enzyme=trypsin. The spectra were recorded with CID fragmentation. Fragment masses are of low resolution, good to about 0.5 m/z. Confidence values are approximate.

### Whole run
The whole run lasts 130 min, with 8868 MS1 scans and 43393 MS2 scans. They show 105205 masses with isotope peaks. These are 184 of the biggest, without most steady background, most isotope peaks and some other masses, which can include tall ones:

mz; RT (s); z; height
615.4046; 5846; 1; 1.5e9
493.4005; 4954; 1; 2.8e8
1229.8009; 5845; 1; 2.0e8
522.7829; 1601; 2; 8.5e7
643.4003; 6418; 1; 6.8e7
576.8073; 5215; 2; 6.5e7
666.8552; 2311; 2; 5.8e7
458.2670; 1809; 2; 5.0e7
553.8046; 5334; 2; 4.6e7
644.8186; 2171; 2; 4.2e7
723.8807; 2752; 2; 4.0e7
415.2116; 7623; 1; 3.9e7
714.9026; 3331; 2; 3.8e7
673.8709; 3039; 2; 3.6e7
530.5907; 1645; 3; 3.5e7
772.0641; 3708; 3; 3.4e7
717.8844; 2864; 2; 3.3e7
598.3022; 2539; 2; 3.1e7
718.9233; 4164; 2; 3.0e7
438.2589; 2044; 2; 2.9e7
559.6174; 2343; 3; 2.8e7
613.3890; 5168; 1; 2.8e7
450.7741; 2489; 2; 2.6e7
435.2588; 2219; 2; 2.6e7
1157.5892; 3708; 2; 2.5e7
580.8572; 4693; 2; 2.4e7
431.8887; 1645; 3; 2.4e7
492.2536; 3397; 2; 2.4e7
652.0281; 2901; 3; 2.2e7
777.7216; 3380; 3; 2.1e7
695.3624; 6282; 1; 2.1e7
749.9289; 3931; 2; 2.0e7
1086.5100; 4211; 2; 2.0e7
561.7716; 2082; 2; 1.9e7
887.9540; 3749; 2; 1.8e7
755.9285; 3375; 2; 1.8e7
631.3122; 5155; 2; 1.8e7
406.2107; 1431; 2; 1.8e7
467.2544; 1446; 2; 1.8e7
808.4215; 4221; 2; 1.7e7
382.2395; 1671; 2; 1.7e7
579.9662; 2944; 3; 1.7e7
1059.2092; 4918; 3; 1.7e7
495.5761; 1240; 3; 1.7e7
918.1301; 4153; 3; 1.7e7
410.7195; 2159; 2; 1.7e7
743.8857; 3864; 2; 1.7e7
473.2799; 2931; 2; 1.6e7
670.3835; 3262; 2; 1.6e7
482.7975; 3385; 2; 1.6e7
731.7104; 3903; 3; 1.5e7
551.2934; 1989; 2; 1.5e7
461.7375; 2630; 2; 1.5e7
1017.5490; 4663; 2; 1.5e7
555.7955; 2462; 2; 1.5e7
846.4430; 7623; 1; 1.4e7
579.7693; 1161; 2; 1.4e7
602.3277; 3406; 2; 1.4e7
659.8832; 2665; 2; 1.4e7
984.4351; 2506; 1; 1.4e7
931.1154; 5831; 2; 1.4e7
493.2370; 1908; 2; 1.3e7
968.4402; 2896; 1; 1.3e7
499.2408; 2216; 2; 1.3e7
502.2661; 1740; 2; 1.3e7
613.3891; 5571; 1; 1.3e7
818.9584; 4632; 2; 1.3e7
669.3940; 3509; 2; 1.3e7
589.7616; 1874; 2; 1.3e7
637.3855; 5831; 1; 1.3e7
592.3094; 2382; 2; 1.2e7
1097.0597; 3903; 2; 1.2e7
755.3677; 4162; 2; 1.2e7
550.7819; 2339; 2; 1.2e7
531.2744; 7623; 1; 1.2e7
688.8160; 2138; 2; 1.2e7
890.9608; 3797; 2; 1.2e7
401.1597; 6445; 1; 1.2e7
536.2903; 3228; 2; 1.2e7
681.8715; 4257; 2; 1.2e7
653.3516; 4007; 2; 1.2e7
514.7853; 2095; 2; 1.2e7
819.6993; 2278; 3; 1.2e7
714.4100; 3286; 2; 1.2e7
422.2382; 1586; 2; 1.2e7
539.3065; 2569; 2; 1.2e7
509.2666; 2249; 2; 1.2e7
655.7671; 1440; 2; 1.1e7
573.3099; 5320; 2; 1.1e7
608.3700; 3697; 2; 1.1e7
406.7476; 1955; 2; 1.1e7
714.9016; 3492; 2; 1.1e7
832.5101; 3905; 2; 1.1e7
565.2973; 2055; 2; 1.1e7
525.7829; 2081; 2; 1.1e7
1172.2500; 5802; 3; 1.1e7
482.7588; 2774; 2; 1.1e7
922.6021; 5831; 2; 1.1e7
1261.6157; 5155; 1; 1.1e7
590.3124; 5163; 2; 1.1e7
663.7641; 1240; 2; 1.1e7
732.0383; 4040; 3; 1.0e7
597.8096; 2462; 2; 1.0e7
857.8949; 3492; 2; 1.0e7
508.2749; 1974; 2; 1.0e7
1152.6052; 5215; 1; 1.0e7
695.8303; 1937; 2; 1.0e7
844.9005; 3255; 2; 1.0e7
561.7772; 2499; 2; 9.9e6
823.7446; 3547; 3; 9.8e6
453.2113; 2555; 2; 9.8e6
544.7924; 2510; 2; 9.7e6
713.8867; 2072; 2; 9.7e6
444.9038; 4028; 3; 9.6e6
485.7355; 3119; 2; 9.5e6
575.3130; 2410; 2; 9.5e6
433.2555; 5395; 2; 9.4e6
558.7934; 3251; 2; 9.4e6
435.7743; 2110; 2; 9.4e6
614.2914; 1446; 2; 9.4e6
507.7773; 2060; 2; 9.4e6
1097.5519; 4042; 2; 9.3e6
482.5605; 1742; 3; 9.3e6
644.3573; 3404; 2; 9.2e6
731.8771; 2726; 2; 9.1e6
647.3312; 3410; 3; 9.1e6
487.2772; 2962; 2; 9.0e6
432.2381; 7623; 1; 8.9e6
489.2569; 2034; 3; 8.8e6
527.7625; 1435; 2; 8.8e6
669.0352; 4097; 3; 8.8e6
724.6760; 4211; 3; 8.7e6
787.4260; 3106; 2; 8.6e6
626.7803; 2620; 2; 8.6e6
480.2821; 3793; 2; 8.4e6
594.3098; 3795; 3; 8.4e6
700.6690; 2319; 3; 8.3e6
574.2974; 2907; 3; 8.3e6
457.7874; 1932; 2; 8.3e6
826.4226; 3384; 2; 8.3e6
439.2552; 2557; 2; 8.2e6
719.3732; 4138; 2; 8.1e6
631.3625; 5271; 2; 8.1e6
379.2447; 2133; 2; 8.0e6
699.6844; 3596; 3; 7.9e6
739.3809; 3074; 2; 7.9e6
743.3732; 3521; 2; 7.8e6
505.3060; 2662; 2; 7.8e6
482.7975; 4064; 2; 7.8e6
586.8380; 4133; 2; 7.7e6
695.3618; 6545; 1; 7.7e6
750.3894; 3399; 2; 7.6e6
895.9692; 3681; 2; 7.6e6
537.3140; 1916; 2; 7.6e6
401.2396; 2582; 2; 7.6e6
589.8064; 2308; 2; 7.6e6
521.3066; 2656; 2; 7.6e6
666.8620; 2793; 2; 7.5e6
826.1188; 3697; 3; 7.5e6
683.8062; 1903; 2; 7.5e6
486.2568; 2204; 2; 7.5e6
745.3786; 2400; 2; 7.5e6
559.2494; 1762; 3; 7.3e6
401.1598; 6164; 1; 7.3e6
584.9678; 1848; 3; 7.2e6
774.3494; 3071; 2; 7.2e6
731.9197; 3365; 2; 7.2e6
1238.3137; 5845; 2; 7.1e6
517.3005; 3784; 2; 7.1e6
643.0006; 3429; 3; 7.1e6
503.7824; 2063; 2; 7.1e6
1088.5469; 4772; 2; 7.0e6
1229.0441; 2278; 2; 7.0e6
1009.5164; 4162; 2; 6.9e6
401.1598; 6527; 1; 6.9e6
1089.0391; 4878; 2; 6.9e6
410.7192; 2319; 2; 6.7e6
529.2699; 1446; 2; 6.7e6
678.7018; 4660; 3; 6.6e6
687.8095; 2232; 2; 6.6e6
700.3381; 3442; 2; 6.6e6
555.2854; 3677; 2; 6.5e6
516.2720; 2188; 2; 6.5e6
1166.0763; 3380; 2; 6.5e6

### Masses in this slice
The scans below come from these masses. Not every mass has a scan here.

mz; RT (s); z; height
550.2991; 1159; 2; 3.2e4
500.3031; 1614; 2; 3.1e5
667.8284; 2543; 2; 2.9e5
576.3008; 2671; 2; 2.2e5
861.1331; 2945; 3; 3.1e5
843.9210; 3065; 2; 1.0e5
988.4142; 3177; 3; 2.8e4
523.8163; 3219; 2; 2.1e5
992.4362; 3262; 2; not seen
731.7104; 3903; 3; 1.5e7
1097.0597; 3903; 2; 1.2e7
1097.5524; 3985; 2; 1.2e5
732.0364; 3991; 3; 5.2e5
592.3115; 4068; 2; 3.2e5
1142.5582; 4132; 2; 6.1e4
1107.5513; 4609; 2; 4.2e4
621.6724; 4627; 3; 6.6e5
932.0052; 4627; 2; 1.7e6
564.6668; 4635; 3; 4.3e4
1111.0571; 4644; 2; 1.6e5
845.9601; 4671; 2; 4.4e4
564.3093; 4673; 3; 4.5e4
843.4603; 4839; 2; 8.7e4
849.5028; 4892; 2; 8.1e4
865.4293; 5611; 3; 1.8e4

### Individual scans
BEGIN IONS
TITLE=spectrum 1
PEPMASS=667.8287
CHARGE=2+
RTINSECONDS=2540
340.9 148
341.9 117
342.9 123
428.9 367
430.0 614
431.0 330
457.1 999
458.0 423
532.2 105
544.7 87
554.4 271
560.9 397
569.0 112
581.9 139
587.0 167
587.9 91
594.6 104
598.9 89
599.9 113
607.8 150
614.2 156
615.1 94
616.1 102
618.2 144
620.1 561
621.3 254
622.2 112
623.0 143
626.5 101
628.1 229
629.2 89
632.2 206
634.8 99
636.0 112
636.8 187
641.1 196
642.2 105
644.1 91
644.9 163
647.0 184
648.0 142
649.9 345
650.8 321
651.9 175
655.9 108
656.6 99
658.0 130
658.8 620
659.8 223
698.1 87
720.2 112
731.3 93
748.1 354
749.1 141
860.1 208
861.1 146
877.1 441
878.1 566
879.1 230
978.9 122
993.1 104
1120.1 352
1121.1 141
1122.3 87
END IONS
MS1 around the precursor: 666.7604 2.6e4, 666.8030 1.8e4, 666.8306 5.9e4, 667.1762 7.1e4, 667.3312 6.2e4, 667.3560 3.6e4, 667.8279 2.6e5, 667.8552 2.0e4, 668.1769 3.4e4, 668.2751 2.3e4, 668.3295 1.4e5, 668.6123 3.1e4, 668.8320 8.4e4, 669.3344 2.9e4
ID: TLGWEQYPQGR - confident, 99%
Identified fragments: 457.1 (y4) | 620.1 (y5) | 748.1 (y6) | 877.1 (y7) | 532.2 (y8++) | 1120.1 (y9) | 560.9 (y9++) | 587.0 (b5) | 878.1 (b7) | 342.9 (y3-NH3) | 569.0 (b5-H2O) | 698.1 (b6-NH3) | 430.0 (a4 or y7-H2O++) | 658.8 (parent-H2O++) | 621.3 (y5 isotope) | 749.1 (y6 isotope) | 879.1 (b7 isotope) | 1121.1 (y9 isotope)

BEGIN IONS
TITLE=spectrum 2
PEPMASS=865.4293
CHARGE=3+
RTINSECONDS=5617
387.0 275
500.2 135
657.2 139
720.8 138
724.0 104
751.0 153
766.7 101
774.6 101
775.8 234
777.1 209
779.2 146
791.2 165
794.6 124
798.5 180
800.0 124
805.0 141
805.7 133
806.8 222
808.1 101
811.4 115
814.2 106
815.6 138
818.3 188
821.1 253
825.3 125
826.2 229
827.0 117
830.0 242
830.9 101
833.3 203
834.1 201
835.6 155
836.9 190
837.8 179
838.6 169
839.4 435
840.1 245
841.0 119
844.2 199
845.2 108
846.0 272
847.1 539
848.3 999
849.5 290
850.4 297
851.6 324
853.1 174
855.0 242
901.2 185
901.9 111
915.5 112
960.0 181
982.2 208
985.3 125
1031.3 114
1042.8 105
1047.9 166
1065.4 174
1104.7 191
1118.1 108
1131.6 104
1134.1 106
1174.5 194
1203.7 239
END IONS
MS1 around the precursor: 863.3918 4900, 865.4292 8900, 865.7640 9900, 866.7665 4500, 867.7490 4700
ID: VFSPEAGAAAVIVFFGANDAC(+57.02)LPDR - possible, 50%
Identified fragments: 387.0 (y3) | 846.0 (y7) | 960.0 (y8) | 1031.3 (y9) | 847.1 (y15++) | 1174.5 (y23++) | 830.0 (b9) | 901.2 (b10) | 1047.9 (b21++) | 982.2 (y19++ or b11-H2O) | 830.9 (b9 isotope)

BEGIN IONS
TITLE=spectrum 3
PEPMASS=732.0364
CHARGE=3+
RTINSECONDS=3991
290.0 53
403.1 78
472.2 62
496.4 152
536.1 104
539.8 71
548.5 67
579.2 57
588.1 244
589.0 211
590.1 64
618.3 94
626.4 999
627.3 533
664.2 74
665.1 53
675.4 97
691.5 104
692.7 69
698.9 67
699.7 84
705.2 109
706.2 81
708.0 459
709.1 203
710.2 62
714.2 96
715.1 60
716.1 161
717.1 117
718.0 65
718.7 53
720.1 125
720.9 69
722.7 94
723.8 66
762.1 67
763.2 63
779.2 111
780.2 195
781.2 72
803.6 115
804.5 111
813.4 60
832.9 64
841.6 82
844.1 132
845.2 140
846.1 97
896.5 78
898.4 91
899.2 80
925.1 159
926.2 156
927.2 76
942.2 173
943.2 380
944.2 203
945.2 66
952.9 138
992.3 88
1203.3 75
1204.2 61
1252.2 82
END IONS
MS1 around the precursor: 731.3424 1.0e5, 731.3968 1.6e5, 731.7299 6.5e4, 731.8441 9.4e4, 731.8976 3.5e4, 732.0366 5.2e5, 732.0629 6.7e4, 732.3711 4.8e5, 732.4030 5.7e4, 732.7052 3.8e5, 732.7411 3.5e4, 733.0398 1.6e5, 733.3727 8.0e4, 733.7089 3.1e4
ID: QIGVN(+0.98)GPIYPYFQQGQLDR - likely, 75% / Q(+0.98)IGVNGPIYPYFQQGQLDR - unlikely, 20%
The fragments leave the site open.
Identified fragments (top candidate): 290.0 (y2) | 403.1 (y3) | 588.1 (y5) | 716.1 (y6) | 844.1 (y7) | 626.4 (y10++) | 708.0 (y11++) | 841.6 (y14++) | 780.2 (b8) | 943.2 (b9) | 472.2 (b9++) | 1203.3 (b11) | 952.9 (b17++) | 762.1 (b8-H2O) | 803.6 (b14++ or y13-H2O++) | 781.2 (b8 isotope) | 944.2 (b9 isotope) | 1204.2 (b11 isotope)

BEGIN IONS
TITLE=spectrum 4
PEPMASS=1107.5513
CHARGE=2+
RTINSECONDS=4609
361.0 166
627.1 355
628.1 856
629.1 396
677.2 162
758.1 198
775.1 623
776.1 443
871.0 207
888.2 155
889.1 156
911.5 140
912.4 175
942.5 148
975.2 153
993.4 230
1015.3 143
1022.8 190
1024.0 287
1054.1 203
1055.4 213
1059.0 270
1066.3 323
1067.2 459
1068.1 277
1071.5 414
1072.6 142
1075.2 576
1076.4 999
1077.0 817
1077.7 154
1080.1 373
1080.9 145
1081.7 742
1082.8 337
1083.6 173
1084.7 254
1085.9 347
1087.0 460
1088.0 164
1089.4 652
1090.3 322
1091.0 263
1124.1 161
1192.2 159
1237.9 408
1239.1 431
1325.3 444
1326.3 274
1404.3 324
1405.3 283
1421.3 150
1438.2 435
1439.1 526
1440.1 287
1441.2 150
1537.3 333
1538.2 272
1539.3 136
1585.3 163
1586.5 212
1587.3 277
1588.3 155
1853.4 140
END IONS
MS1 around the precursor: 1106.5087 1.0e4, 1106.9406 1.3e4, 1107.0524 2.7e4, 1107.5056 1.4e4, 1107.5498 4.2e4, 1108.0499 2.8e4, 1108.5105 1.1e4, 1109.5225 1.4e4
ID: DLYGNIVLSGGTTM(+15.99)FPGIADR via the M+1 peak - likely, 75%
Identified fragments: 361.0 (y3) | 628.1 (y6) | 1124.1 (y10) | 1325.3 (y13) | 1537.3 (y15) | 911.5 (y18++) | 888.2 (b8) | 975.2 (b9) | 1089.4 (b11) | 1585.3 (b15) | 871.0 (b8-NH3) | 1015.3 (b10-NH3) | 758.1 (b7-NH3 or y7-NH3) | 775.1 (y7 or b7) | 1421.3 (b14-NH3 or y14-NH3) | 629.1 (y6 isotope) | 1090.3 (b11 isotope) | 1326.3 (y13 isotope) | 1538.2 (y15 isotope)

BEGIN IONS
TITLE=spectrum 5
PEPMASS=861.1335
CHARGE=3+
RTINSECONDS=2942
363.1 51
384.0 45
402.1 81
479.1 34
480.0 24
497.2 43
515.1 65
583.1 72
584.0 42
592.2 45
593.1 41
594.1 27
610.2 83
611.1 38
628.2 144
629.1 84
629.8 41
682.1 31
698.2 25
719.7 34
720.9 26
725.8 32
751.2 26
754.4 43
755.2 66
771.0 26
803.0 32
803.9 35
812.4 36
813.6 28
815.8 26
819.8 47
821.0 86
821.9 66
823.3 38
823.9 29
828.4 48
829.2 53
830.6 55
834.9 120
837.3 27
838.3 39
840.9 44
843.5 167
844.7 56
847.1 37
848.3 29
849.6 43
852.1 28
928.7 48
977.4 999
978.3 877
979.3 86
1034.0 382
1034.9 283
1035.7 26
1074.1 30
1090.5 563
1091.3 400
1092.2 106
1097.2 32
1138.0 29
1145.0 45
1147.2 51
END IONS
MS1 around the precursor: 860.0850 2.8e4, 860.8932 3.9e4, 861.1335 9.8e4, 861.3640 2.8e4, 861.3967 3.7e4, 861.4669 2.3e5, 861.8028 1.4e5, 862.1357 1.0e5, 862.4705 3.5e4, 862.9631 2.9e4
ID: SSGGILLPTTAQAKPQSGEVVAVGEGK - probable, 90%
Identified fragments: 977.4 (y20++) | 1034.0 (y21++) | 1090.5 (y22++) | 1147.2 (y23++) | 402.1 (b5) | 515.1 (b6) | 628.2 (b7) | 497.2 (b6-H2O) | 610.2 (b7-H2O) | 611.1 (b7-H2O isotope)

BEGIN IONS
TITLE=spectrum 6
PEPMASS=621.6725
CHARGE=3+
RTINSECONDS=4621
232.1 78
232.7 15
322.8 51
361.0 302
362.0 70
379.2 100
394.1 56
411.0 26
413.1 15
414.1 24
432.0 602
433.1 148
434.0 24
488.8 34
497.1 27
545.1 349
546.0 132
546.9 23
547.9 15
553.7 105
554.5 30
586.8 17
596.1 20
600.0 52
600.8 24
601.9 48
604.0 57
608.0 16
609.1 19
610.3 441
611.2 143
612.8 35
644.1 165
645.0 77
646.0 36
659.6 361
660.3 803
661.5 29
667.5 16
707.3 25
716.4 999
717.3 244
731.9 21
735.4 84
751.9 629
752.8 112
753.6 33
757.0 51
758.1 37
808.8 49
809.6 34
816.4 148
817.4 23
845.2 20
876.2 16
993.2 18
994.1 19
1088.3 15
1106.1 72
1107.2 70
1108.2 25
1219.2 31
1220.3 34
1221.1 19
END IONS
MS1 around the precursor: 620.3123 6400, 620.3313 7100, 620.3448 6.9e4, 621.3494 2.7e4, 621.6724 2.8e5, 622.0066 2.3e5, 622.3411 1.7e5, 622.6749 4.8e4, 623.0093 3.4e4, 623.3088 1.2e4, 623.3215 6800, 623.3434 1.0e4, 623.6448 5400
ID: FVFPETNTGIIVLAEGR - confident, 99%
Identified fragments: 232.1 (y2) | 361.0 (y3) | 432.0 (y4) | 545.1 (y5) | 644.1 (y6) | 322.8 (y6++) | 379.2 (y7++) | 735.4 (y14++) | 808.8 (y15++) | 394.1 (b3) | 993.2 (b9) | 497.1 (b9++) | 553.7 (b10++) | 610.3 (b11++) | 660.3 (b12++) | 716.4 (b13++) | 751.9 (b14++) | 816.4 (b15++) | 414.1 (y4-H2O) | 707.3 (b13-H2O++) | 362.0 (y3 isotope) | 433.1 (y4 isotope) | 546.0 (y5 isotope) | 645.0 (y6 isotope)

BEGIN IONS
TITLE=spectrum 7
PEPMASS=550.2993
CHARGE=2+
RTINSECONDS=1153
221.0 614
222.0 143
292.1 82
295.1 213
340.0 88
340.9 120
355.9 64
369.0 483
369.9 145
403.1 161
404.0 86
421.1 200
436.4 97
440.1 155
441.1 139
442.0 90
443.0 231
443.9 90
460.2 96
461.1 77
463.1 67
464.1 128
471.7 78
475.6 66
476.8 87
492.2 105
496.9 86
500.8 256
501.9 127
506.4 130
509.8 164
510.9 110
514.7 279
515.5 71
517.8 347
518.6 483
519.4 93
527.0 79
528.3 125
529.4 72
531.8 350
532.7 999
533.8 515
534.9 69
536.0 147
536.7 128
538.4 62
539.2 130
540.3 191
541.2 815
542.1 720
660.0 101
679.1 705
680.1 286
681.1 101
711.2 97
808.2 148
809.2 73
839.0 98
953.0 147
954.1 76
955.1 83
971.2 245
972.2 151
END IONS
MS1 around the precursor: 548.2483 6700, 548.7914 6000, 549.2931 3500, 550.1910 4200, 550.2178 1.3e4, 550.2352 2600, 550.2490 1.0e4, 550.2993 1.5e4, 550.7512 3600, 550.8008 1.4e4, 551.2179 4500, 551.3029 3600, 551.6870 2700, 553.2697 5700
ID: KYEPAAPPAR - probable, 95%
Identified fragments: 440.1 (y4) | 679.1 (y7) | 340.0 (y7++) | 808.2 (y8) | 971.2 (y9) | 292.1 (b2) | 421.1 (b3) | 517.8 (b4) | 660.0 (b6) | 463.1 (b9++) | 403.1 (b3-H2O) | 541.2 (parent-H2O++) | 680.1 (y7 isotope) | 809.2 (y8 isotope) | 972.2 (y9 isotope)

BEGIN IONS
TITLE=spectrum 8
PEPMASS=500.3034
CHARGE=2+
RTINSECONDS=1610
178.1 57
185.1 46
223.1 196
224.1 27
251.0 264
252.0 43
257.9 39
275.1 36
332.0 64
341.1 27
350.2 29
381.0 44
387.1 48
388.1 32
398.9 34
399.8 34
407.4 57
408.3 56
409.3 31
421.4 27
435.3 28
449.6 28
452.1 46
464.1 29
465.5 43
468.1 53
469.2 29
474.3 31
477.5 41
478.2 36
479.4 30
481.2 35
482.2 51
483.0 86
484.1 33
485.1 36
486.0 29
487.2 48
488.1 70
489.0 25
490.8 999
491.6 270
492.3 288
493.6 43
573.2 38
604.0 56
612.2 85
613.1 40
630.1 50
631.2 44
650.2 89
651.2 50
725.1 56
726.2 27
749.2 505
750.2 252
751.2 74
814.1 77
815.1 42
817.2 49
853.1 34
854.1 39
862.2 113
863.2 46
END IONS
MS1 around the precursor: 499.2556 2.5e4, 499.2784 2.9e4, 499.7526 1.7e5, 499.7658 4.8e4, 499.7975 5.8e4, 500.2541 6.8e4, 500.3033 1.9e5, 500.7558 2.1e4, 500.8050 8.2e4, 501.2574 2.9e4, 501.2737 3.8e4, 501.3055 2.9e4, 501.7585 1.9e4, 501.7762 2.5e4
ID: HIVYVIQK - confident, 99%
Identified fragments: 275.1 (y2) | 487.2 (y4) | 650.2 (y5) | 749.2 (y6) | 862.2 (y7) | 251.0 (b2) | 612.2 (b5) | 725.1 (b6) | 257.9 (y2-NH3) | 332.0 (b3-H2O) | 223.1 (a2) | 490.8 (parent-H2O++) | 613.1 (b5 isotope) | 726.2 (b6 isotope) | 750.2 (y6 isotope) | 863.2 (y7 isotope)

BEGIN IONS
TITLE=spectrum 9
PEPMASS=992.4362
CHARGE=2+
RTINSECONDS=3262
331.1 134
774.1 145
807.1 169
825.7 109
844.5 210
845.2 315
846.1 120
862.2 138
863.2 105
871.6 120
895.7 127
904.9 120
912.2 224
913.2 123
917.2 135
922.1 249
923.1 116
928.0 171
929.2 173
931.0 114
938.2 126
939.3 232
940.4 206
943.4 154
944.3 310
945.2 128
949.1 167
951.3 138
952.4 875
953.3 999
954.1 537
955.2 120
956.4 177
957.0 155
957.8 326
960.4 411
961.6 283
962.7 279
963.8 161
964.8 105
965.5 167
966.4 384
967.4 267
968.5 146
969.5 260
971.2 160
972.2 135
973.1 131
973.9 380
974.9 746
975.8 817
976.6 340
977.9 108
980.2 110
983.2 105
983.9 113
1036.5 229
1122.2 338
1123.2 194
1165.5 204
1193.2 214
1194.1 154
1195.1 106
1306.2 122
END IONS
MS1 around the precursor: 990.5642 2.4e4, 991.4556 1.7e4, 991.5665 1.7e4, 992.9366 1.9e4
ID: SEM(+15.99)ENALASLDGM(+15.99)ELEGR - probable, 90%
Identified fragments: 807.1 (y7) | 922.1 (y8) | 1122.2 (y10) | 1193.2 (y11) | 1306.2 (y12) | 862.2 (b8) | 949.1 (b9) | 774.1 (b7-NH3) | 845.2 (b8-NH3) | 931.0 (b9-H2O) | 983.2 (parent-H2O++) | 846.1 (b8-NH3 isotope) | 923.1 (y8 isotope) | 1123.2 (y10 isotope) | 1194.1 (y11 isotope)

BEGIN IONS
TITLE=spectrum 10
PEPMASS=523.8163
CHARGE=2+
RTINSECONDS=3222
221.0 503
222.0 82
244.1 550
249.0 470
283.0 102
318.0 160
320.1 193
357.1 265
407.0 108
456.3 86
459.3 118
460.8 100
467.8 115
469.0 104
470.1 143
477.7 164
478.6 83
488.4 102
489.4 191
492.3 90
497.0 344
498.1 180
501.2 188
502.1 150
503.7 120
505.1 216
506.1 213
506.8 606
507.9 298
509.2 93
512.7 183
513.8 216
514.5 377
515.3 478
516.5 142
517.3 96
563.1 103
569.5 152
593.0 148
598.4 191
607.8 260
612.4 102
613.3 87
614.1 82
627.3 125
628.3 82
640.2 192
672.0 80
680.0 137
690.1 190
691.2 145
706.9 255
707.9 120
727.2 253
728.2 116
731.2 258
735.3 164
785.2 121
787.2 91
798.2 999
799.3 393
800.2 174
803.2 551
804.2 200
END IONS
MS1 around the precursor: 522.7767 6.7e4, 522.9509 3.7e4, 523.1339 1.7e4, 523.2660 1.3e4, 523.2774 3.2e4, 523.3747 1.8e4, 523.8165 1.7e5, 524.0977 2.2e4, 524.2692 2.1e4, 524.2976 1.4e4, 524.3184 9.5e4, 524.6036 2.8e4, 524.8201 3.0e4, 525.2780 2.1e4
ID: TFASGILIPK - confident, 98%
Identified fragments: 244.1 (y2) | 357.1 (y3) | 470.1 (y4) | 640.2 (y6) | 727.2 (y7) | 798.2 (y8) | 249.0 (b2) | 320.1 (b3) | 407.0 (b4) | 690.1 (b7) | 803.2 (b8) | 672.0 (b7-H2O) | 785.2 (b8-H2O) | 221.0 (a2) | 514.5 (parent-H2O++) | 728.2 (y7 isotope) | 799.3 (y8 isotope) | 804.2 (b8 isotope)

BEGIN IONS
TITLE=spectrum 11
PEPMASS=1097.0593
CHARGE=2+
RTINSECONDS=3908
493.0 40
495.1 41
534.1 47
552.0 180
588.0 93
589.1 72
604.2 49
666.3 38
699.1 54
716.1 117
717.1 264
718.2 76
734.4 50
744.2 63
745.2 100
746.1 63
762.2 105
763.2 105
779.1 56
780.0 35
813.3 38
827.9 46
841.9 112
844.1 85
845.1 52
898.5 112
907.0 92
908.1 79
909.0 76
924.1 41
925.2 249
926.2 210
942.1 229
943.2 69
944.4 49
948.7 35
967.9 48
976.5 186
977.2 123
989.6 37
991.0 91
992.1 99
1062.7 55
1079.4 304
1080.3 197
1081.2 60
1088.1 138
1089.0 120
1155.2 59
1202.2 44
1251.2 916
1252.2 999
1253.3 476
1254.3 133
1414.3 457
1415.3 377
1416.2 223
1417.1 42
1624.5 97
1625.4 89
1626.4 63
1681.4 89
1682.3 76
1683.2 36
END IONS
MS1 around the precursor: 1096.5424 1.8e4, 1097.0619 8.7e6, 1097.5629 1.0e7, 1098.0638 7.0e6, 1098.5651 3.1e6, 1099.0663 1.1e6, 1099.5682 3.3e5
ID: QIGVNGPIYPYFQQGQLDR - confident, 99%
Identified fragments: 588.0 (y5) | 716.1 (y6) | 844.1 (y7) | 991.0 (y8) | 1251.2 (y10) | 1414.3 (y11) | 1624.5 (y13) | 1681.4 (y14) | 898.5 (y15++) | 976.5 (y17++) | 779.1 (b8) | 942.1 (b9) | 1202.2 (b11) | 495.1 (b5-NH3) | 552.0 (b6-NH3) | 762.2 (b8-NH3) | 924.1 (b9-H2O) | 925.2 (b9-NH3) | 1088.1 (parent-H2O++) | 780.0 (b8 isotope) | 845.1 (y7 isotope) | 943.2 (b9 isotope) | 1415.3 (y11 isotope) | 1625.4 (y13 isotope) | 1682.3 (y14 isotope)

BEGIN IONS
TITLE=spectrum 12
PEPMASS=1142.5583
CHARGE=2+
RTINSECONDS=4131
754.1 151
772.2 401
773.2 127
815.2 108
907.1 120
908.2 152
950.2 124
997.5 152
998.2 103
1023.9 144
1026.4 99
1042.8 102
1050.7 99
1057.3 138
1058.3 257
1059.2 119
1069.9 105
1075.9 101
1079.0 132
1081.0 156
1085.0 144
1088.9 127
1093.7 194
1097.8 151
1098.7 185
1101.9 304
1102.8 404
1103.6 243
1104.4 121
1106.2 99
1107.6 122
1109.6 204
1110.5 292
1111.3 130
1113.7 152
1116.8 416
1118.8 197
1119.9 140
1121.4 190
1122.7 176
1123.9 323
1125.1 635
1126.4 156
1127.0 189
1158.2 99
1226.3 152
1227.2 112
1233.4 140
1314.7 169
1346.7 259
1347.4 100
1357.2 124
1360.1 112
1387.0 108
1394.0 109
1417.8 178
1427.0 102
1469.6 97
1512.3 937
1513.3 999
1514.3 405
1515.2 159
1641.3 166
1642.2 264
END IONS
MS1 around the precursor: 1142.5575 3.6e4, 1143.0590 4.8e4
ID: GEVVEEEPEEVNEEVVEVLK - probable, 90%
Identified fragments: 815.2 (y7) | 1058.3 (y9) | 1512.3 (y13) | 772.2 (b7) | 998.2 (b9) | 1127.0 (b10) | 1226.3 (b11) | 1469.6 (b13) | 754.1 (b7-H2O) | 773.2 (b7 isotope) | 1059.2 (y9 isotope) | 1227.2 (b11 isotope)

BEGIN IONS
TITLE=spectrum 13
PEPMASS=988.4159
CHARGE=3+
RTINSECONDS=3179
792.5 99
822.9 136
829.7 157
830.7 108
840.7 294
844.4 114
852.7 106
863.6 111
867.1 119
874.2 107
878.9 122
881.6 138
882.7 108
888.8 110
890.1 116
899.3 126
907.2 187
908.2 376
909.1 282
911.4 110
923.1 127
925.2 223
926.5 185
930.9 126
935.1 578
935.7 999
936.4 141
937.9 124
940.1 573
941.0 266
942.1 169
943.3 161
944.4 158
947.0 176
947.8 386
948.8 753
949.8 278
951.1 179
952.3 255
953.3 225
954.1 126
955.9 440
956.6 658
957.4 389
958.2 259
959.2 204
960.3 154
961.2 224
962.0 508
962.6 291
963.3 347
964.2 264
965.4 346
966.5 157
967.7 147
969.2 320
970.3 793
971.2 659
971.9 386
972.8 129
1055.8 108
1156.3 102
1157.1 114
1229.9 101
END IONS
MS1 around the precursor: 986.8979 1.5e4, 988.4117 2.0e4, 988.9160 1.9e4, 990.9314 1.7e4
ID: unassigned

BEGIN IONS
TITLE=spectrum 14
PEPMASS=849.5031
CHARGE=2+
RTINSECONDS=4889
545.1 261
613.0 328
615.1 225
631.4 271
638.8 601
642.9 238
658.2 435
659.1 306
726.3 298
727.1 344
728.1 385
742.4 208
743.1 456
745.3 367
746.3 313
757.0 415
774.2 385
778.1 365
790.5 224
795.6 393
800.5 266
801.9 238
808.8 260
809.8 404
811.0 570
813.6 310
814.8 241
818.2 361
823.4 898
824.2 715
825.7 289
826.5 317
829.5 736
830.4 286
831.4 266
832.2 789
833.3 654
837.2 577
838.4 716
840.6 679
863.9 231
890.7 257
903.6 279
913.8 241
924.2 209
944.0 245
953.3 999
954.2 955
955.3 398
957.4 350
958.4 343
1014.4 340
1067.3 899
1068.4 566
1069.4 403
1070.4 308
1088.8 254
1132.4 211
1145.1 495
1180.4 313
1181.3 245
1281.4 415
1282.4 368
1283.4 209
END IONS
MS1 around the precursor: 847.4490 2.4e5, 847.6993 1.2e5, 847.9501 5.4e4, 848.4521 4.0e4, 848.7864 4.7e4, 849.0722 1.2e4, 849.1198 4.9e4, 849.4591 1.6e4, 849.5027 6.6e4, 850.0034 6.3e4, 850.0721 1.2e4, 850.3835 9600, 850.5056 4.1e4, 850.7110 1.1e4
ID: VFGLTINPVVLQEIR - confident, 99%
Identified fragments: 545.1 (y4) | 658.2 (y5) | 757.0 (y6) | 953.3 (y8) | 1067.3 (y9) | 1180.4 (y10) | 1281.4 (y11) | 726.3 (y13++) | 631.4 (b6) | 745.3 (b7) | 924.2 (b9-NH3) | 840.6 (parent-H2O++) | 1068.4 (y9 isotope) | 1181.3 (y10 isotope) | 1282.4 (y11 isotope)

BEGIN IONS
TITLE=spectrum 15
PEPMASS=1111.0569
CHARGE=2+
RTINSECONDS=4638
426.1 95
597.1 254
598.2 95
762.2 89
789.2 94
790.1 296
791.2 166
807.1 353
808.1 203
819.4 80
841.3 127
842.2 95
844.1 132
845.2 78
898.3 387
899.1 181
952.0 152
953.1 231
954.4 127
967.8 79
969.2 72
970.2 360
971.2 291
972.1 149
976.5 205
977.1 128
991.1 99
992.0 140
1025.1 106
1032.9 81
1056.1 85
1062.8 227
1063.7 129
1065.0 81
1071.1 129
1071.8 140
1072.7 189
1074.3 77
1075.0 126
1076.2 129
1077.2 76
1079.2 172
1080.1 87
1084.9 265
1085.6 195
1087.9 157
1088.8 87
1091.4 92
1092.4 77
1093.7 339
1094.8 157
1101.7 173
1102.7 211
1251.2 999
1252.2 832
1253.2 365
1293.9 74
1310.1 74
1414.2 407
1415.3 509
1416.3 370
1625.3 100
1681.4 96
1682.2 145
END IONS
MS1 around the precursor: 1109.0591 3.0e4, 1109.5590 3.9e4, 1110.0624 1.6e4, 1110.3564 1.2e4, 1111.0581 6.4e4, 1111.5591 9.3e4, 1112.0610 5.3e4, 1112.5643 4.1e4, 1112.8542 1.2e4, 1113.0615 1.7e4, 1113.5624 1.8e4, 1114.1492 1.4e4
Relative to scan 11, this peptide measures about 28.00 Da heavier. The peaks in common include that scan's y7, y8, y10, y11, y14, y15++ and y17++. Moved by the same mass: that scan's b8 to 807.1, b9 to 970.2.
ID: (+27.99)-QIGVNGPIYPYFQQGQLDR - likely, 80%
Identified fragments: 844.1 (y7) | 991.1 (y8) | 1251.2 (y10) | 1414.2 (y11) | 1681.4 (y14) | 841.3 (y14++) | 898.3 (y15++) | 976.5 (y17++) | 1032.9 (y18++) | 426.1 (b4) | 597.1 (b6) | 807.1 (b8) | 970.2 (b9) | 789.2 (b8-H2O) | 790.1 (b8-NH3) | 953.1 (b9-NH3) | 1101.7 (parent-H2O++) | 598.2 (b6 isotope) | 791.2 (b8-NH3 isotope) | 808.1 (b8 isotope) | 845.2 (y7 isotope) | 1252.2 (y10 isotope)

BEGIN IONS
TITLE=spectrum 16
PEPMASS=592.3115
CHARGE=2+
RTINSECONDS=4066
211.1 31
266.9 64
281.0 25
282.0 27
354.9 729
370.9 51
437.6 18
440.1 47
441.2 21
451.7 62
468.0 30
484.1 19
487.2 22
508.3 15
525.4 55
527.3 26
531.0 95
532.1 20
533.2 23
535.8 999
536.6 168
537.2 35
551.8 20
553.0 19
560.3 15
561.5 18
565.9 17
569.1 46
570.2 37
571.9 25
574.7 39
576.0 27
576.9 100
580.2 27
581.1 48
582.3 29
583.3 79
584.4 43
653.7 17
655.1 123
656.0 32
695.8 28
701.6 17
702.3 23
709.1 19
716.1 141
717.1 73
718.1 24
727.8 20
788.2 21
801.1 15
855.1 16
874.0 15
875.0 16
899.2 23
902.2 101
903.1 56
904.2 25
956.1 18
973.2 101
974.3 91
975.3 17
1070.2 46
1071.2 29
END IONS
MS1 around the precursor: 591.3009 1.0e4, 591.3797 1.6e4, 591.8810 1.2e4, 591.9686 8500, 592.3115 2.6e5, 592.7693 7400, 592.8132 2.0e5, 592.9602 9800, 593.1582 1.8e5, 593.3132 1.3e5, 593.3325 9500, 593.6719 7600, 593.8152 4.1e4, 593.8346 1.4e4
ID: IPAWFTFSSK - confident, 99%
Identified fragments: 569.1 (y5) | 902.2 (y7) | 451.7 (y7++) | 973.2 (y8) | 487.2 (y8++) | 535.8 (y9++) | 211.1 (b2) | 282.0 (b3) | 440.1 (a4) | 716.1 (y6 or b6) | 903.1 (y7 isotope)

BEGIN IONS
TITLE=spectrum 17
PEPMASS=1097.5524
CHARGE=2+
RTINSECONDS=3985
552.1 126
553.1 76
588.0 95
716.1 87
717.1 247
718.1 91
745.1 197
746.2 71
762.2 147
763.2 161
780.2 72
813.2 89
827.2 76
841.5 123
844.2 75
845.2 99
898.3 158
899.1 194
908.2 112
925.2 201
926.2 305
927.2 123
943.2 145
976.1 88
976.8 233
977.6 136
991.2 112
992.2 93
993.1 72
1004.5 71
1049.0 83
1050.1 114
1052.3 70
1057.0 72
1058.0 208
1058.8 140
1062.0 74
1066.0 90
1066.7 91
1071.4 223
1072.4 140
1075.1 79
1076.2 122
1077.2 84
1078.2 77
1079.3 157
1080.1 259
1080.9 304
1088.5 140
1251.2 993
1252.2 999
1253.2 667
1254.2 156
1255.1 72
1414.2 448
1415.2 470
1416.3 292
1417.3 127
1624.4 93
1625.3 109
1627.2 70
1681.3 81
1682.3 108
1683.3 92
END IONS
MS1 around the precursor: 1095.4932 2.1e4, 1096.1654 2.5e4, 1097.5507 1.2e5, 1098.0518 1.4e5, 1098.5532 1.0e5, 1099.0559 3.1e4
Compared with scan 11, this peptide measures about 0.99 Da heavier. Recurring here: scan 11's y5, y6, y7, y8, y10, y11, y13 and y17++.
ID: QIGVN(+0.98)GPIYPYFQQGQLDR - probable, 95% / Q(+0.98)IGVNGPIYPYFQQGQLDR - unlikely, 5%
The fragments leave the site open.
Identified fragments (top candidate): 588.0 (y5) | 716.1 (y6) | 844.2 (y7) | 991.2 (y8) | 1251.2 (y10) | 1414.2 (y11) | 1624.4 (y13) | 976.8 (y17++) | 780.2 (b8) | 943.2 (b9) | 827.2 (y7-NH3) | 552.1 (b6-H2O) | 762.2 (b8-H2O) | 763.2 (b8-NH3) | 925.2 (b9-H2O) | 926.2 (b9-NH3) | 1088.5 (parent-H2O++) | 927.2 (b9-NH3 isotope) | 1415.2 (y11 isotope) | 1625.3 (y13 isotope)

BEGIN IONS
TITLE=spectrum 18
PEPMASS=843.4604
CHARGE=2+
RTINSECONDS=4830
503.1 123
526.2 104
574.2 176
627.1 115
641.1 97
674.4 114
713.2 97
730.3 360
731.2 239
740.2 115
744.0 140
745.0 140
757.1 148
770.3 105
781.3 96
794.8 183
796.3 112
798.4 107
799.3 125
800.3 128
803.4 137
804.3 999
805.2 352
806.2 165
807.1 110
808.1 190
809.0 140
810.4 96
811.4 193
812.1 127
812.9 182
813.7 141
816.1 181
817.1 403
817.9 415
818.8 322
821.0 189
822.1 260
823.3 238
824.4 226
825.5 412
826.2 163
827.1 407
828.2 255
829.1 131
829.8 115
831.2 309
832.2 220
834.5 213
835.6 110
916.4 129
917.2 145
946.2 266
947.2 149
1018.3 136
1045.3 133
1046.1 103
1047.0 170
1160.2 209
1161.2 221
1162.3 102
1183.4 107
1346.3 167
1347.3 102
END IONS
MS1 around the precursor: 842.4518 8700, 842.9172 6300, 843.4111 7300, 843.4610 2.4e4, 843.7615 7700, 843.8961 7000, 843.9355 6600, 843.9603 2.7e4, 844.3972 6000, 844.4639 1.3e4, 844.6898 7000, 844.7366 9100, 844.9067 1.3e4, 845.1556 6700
ID: ILLWDVDSGLAQLDK - likely, 70% / ILLWDVDSGLAQIDK - unlikely, 30%
These differ only by I and L, which have the same mass.
Identified fragments (top candidate): 503.1 (y4) | 574.2 (y5) | 744.0 (y7) | 831.2 (y8) | 946.2 (y9) | 1045.3 (y10) | 1346.3 (y12) | 730.3 (y13++) | 526.2 (b4) | 641.1 (b5) | 740.2 (b6) | 1183.4 (b11) | 834.5 (parent-H2O++) | 947.2 (y9 isotope) | 1347.3 (y12 isotope)

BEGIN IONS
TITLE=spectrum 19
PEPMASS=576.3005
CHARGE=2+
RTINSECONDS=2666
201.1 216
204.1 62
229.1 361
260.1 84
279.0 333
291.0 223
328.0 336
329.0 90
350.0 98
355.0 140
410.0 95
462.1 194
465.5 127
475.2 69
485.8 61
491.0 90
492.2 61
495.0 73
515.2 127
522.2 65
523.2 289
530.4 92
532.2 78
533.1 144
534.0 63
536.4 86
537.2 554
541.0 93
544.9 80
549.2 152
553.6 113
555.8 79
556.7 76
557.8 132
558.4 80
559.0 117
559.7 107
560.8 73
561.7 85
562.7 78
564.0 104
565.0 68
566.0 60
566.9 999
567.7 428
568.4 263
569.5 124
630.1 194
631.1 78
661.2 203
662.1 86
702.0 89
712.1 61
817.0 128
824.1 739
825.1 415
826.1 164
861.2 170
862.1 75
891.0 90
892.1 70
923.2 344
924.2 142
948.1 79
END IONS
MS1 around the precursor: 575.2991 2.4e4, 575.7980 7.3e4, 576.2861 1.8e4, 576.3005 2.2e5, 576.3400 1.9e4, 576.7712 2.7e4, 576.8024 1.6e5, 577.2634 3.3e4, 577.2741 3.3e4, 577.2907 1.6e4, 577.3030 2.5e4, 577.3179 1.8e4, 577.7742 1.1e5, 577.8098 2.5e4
ID: DLVYQEISGK - confident, 99%
Identified fragments: 204.1 (y2) | 291.0 (y3) | 533.1 (y5) | 661.2 (y6) | 824.1 (y7) | 923.2 (y8) | 462.1 (y8++) | 229.1 (b2) | 328.0 (b3) | 491.0 (b4) | 861.2 (b7) | 515.2 (y5-H2O) | 201.1 (a2) | 566.9 (parent-H2O++) | 534.0 (y5 isotope) | 662.1 (y6 isotope) | 825.1 (y7 isotope) | 862.1 (b7 isotope) | 924.2 (y8 isotope)

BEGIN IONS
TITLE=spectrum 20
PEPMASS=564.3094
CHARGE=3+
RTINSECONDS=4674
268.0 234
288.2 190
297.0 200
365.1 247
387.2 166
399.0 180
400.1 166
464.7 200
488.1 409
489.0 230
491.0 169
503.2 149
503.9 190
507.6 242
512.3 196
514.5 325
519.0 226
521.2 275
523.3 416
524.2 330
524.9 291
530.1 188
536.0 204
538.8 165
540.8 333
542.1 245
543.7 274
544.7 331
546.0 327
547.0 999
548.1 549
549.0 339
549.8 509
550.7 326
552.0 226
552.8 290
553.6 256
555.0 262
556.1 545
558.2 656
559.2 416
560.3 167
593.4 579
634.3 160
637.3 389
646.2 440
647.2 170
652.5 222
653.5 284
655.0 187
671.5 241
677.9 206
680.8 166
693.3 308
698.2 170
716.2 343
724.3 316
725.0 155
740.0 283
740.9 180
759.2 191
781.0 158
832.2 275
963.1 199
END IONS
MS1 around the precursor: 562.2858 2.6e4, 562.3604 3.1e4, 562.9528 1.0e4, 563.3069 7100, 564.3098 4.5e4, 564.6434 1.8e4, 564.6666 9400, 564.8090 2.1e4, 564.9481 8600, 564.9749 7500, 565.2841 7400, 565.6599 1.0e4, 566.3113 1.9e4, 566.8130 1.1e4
ID: NEGVAAIFSGVSATVLR - confident, 99%
Identified fragments: 288.2 (y2) | 387.2 (y3) | 488.1 (y4) | 646.2 (y6) | 519.0 (y10++) | 724.3 (y15++) | 542.1 (b6) | 655.0 (b7) | 523.3 (b11++) | 593.4 (b13-H2O++) | 693.3 (b15-H2O++) | 558.2 (parent-H2O+++) | 647.2 (y6 isotope)

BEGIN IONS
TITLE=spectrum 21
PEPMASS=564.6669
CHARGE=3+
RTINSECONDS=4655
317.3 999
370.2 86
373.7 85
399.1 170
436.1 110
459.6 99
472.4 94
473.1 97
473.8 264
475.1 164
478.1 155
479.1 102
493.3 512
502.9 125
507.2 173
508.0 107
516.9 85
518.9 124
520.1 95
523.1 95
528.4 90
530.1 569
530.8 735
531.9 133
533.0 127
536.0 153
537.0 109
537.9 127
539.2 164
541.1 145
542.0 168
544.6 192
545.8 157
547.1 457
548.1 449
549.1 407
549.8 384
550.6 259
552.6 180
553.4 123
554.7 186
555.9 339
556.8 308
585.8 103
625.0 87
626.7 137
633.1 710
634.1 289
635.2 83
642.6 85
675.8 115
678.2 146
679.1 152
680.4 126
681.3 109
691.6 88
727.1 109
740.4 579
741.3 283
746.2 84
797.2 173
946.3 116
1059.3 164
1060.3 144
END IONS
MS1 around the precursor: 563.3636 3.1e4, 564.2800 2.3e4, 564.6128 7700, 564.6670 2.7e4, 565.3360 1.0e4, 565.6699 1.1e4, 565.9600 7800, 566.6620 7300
ID: VLEAGLHLLIPFVDR - possible, 50%
Identified fragments: 633.1 (y5) | 317.3 (y5++) | 675.8 (y12++) | 740.4 (y13++) | 797.2 (y14++) | 473.8 (b9++) | 530.8 (b10++) | 634.1 (y5 isotope)

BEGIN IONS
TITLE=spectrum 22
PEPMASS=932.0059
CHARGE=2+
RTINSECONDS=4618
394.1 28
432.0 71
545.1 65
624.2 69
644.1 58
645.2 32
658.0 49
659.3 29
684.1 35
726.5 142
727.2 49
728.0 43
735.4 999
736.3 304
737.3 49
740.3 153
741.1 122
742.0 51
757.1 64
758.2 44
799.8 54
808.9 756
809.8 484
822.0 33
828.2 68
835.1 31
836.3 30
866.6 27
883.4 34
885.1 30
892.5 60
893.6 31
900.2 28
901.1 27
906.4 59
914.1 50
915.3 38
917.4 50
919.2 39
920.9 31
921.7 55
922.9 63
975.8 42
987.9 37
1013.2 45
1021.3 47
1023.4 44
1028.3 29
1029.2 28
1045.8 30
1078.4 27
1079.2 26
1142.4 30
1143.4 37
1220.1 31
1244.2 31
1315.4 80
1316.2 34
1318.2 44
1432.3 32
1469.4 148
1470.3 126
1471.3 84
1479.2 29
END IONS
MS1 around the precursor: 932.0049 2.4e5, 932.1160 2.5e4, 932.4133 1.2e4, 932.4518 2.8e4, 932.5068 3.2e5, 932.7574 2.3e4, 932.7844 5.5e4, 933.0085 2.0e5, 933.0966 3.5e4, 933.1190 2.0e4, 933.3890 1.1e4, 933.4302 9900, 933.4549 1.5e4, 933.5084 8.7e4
The same neutral mass as scan 6, at another charge and at about the same time. The peaks in common include scan 6's b3, y4, y5, y6, y14++ and y15++.
ID: FVFPETNTGIIVLAEGR - confident, 99%
Identified fragments: 432.0 (y4) | 545.1 (y5) | 644.1 (y6) | 757.1 (y7) | 1028.3 (y10) | 1142.4 (y11) | 1469.4 (y14) | 735.4 (y14++) | 808.9 (y15++) | 394.1 (b3) | 835.1 (b7) | 740.3 (y7-NH3) | 726.5 (y14-H2O++) | 919.2 (b8-NH3) | 645.2 (y6 isotope) | 1470.3 (y14 isotope)

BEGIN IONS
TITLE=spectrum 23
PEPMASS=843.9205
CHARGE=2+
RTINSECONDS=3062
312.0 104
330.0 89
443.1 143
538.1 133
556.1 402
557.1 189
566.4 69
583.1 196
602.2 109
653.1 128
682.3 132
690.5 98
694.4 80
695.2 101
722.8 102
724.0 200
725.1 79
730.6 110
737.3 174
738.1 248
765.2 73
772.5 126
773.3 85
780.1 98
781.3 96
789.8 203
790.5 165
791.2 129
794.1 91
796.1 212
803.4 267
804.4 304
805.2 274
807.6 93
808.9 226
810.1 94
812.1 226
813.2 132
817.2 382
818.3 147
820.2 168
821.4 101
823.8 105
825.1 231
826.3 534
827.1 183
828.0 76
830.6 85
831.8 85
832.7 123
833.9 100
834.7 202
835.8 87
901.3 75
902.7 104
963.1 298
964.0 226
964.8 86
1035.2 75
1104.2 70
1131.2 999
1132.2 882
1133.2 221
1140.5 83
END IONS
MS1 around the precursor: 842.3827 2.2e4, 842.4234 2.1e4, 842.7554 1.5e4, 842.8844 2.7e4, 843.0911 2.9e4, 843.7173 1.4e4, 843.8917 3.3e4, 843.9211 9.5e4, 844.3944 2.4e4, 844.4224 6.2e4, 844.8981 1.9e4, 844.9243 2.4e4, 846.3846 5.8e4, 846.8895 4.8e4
ID: IIEEAPAPNVTDDFR - probable, 90%
Identified fragments: 963.1 (y8) | 1131.2 (y10) | 566.4 (y10++) | 730.6 (y13++) | 556.1 (b5) | 724.0 (b7) | 538.1 (b5-H2O) | 653.1 (b6 or y5) | 834.7 (parent-H2O++) | 557.1 (b5 isotope) | 725.1 (b7 isotope) | 964.0 (y8 isotope) | 1132.2 (y10 isotope)

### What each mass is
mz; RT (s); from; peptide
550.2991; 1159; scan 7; KYEPAAPPAR
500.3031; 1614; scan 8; HIVYVIQK
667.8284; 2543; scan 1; TLGWEQYPQGR
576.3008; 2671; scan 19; DLVYQEISGK
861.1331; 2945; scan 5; SSGGILLPTTAQAKPQSGEVVAVGEGK
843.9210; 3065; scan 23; IIEEAPAPNVTDDFR
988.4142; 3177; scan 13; no label
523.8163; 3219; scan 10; TFASGILIPK
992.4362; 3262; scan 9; SEM(+15.99)ENALASLDGM(+15.99)ELEGR
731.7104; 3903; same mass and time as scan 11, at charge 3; QIGVNGPIYPYFQQGQLDR
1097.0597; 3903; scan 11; QIGVNGPIYPYFQQGQLDR
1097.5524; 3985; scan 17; QIGVN(+0.98)GPIYPYFQQGQLDR (site uncertain)
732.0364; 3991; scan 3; QIGVN(+0.98)GPIYPYFQQGQLDR (site uncertain)
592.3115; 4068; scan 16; IPAWFTFSSK
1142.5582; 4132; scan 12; GEVVEEEPEEVNEEVVEVLK
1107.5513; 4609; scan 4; DLYGNIVLSGGTTM(+15.99)FPGIADR via the M+1 peak (uncertain)
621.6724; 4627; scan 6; FVFPETNTGIIVLAEGR
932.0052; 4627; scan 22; FVFPETNTGIIVLAEGR
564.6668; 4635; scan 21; VLEAGLHLLIPFVDR (uncertain)
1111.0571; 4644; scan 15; (+27.99)-QIGVNGPIYPYFQQGQLDR (uncertain)
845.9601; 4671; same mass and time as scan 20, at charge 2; NEGVAAIFSGVSATVLR
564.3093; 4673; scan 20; NEGVAAIFSGVSATVLR
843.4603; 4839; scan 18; ILLWDVDSGLAQLDK (I or L uncertain)
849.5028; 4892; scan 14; VFGLTINPVVLQEIR
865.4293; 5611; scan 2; VFSPEAGAAAVIVFFGANDAC(+57.02)LPDR (uncertain)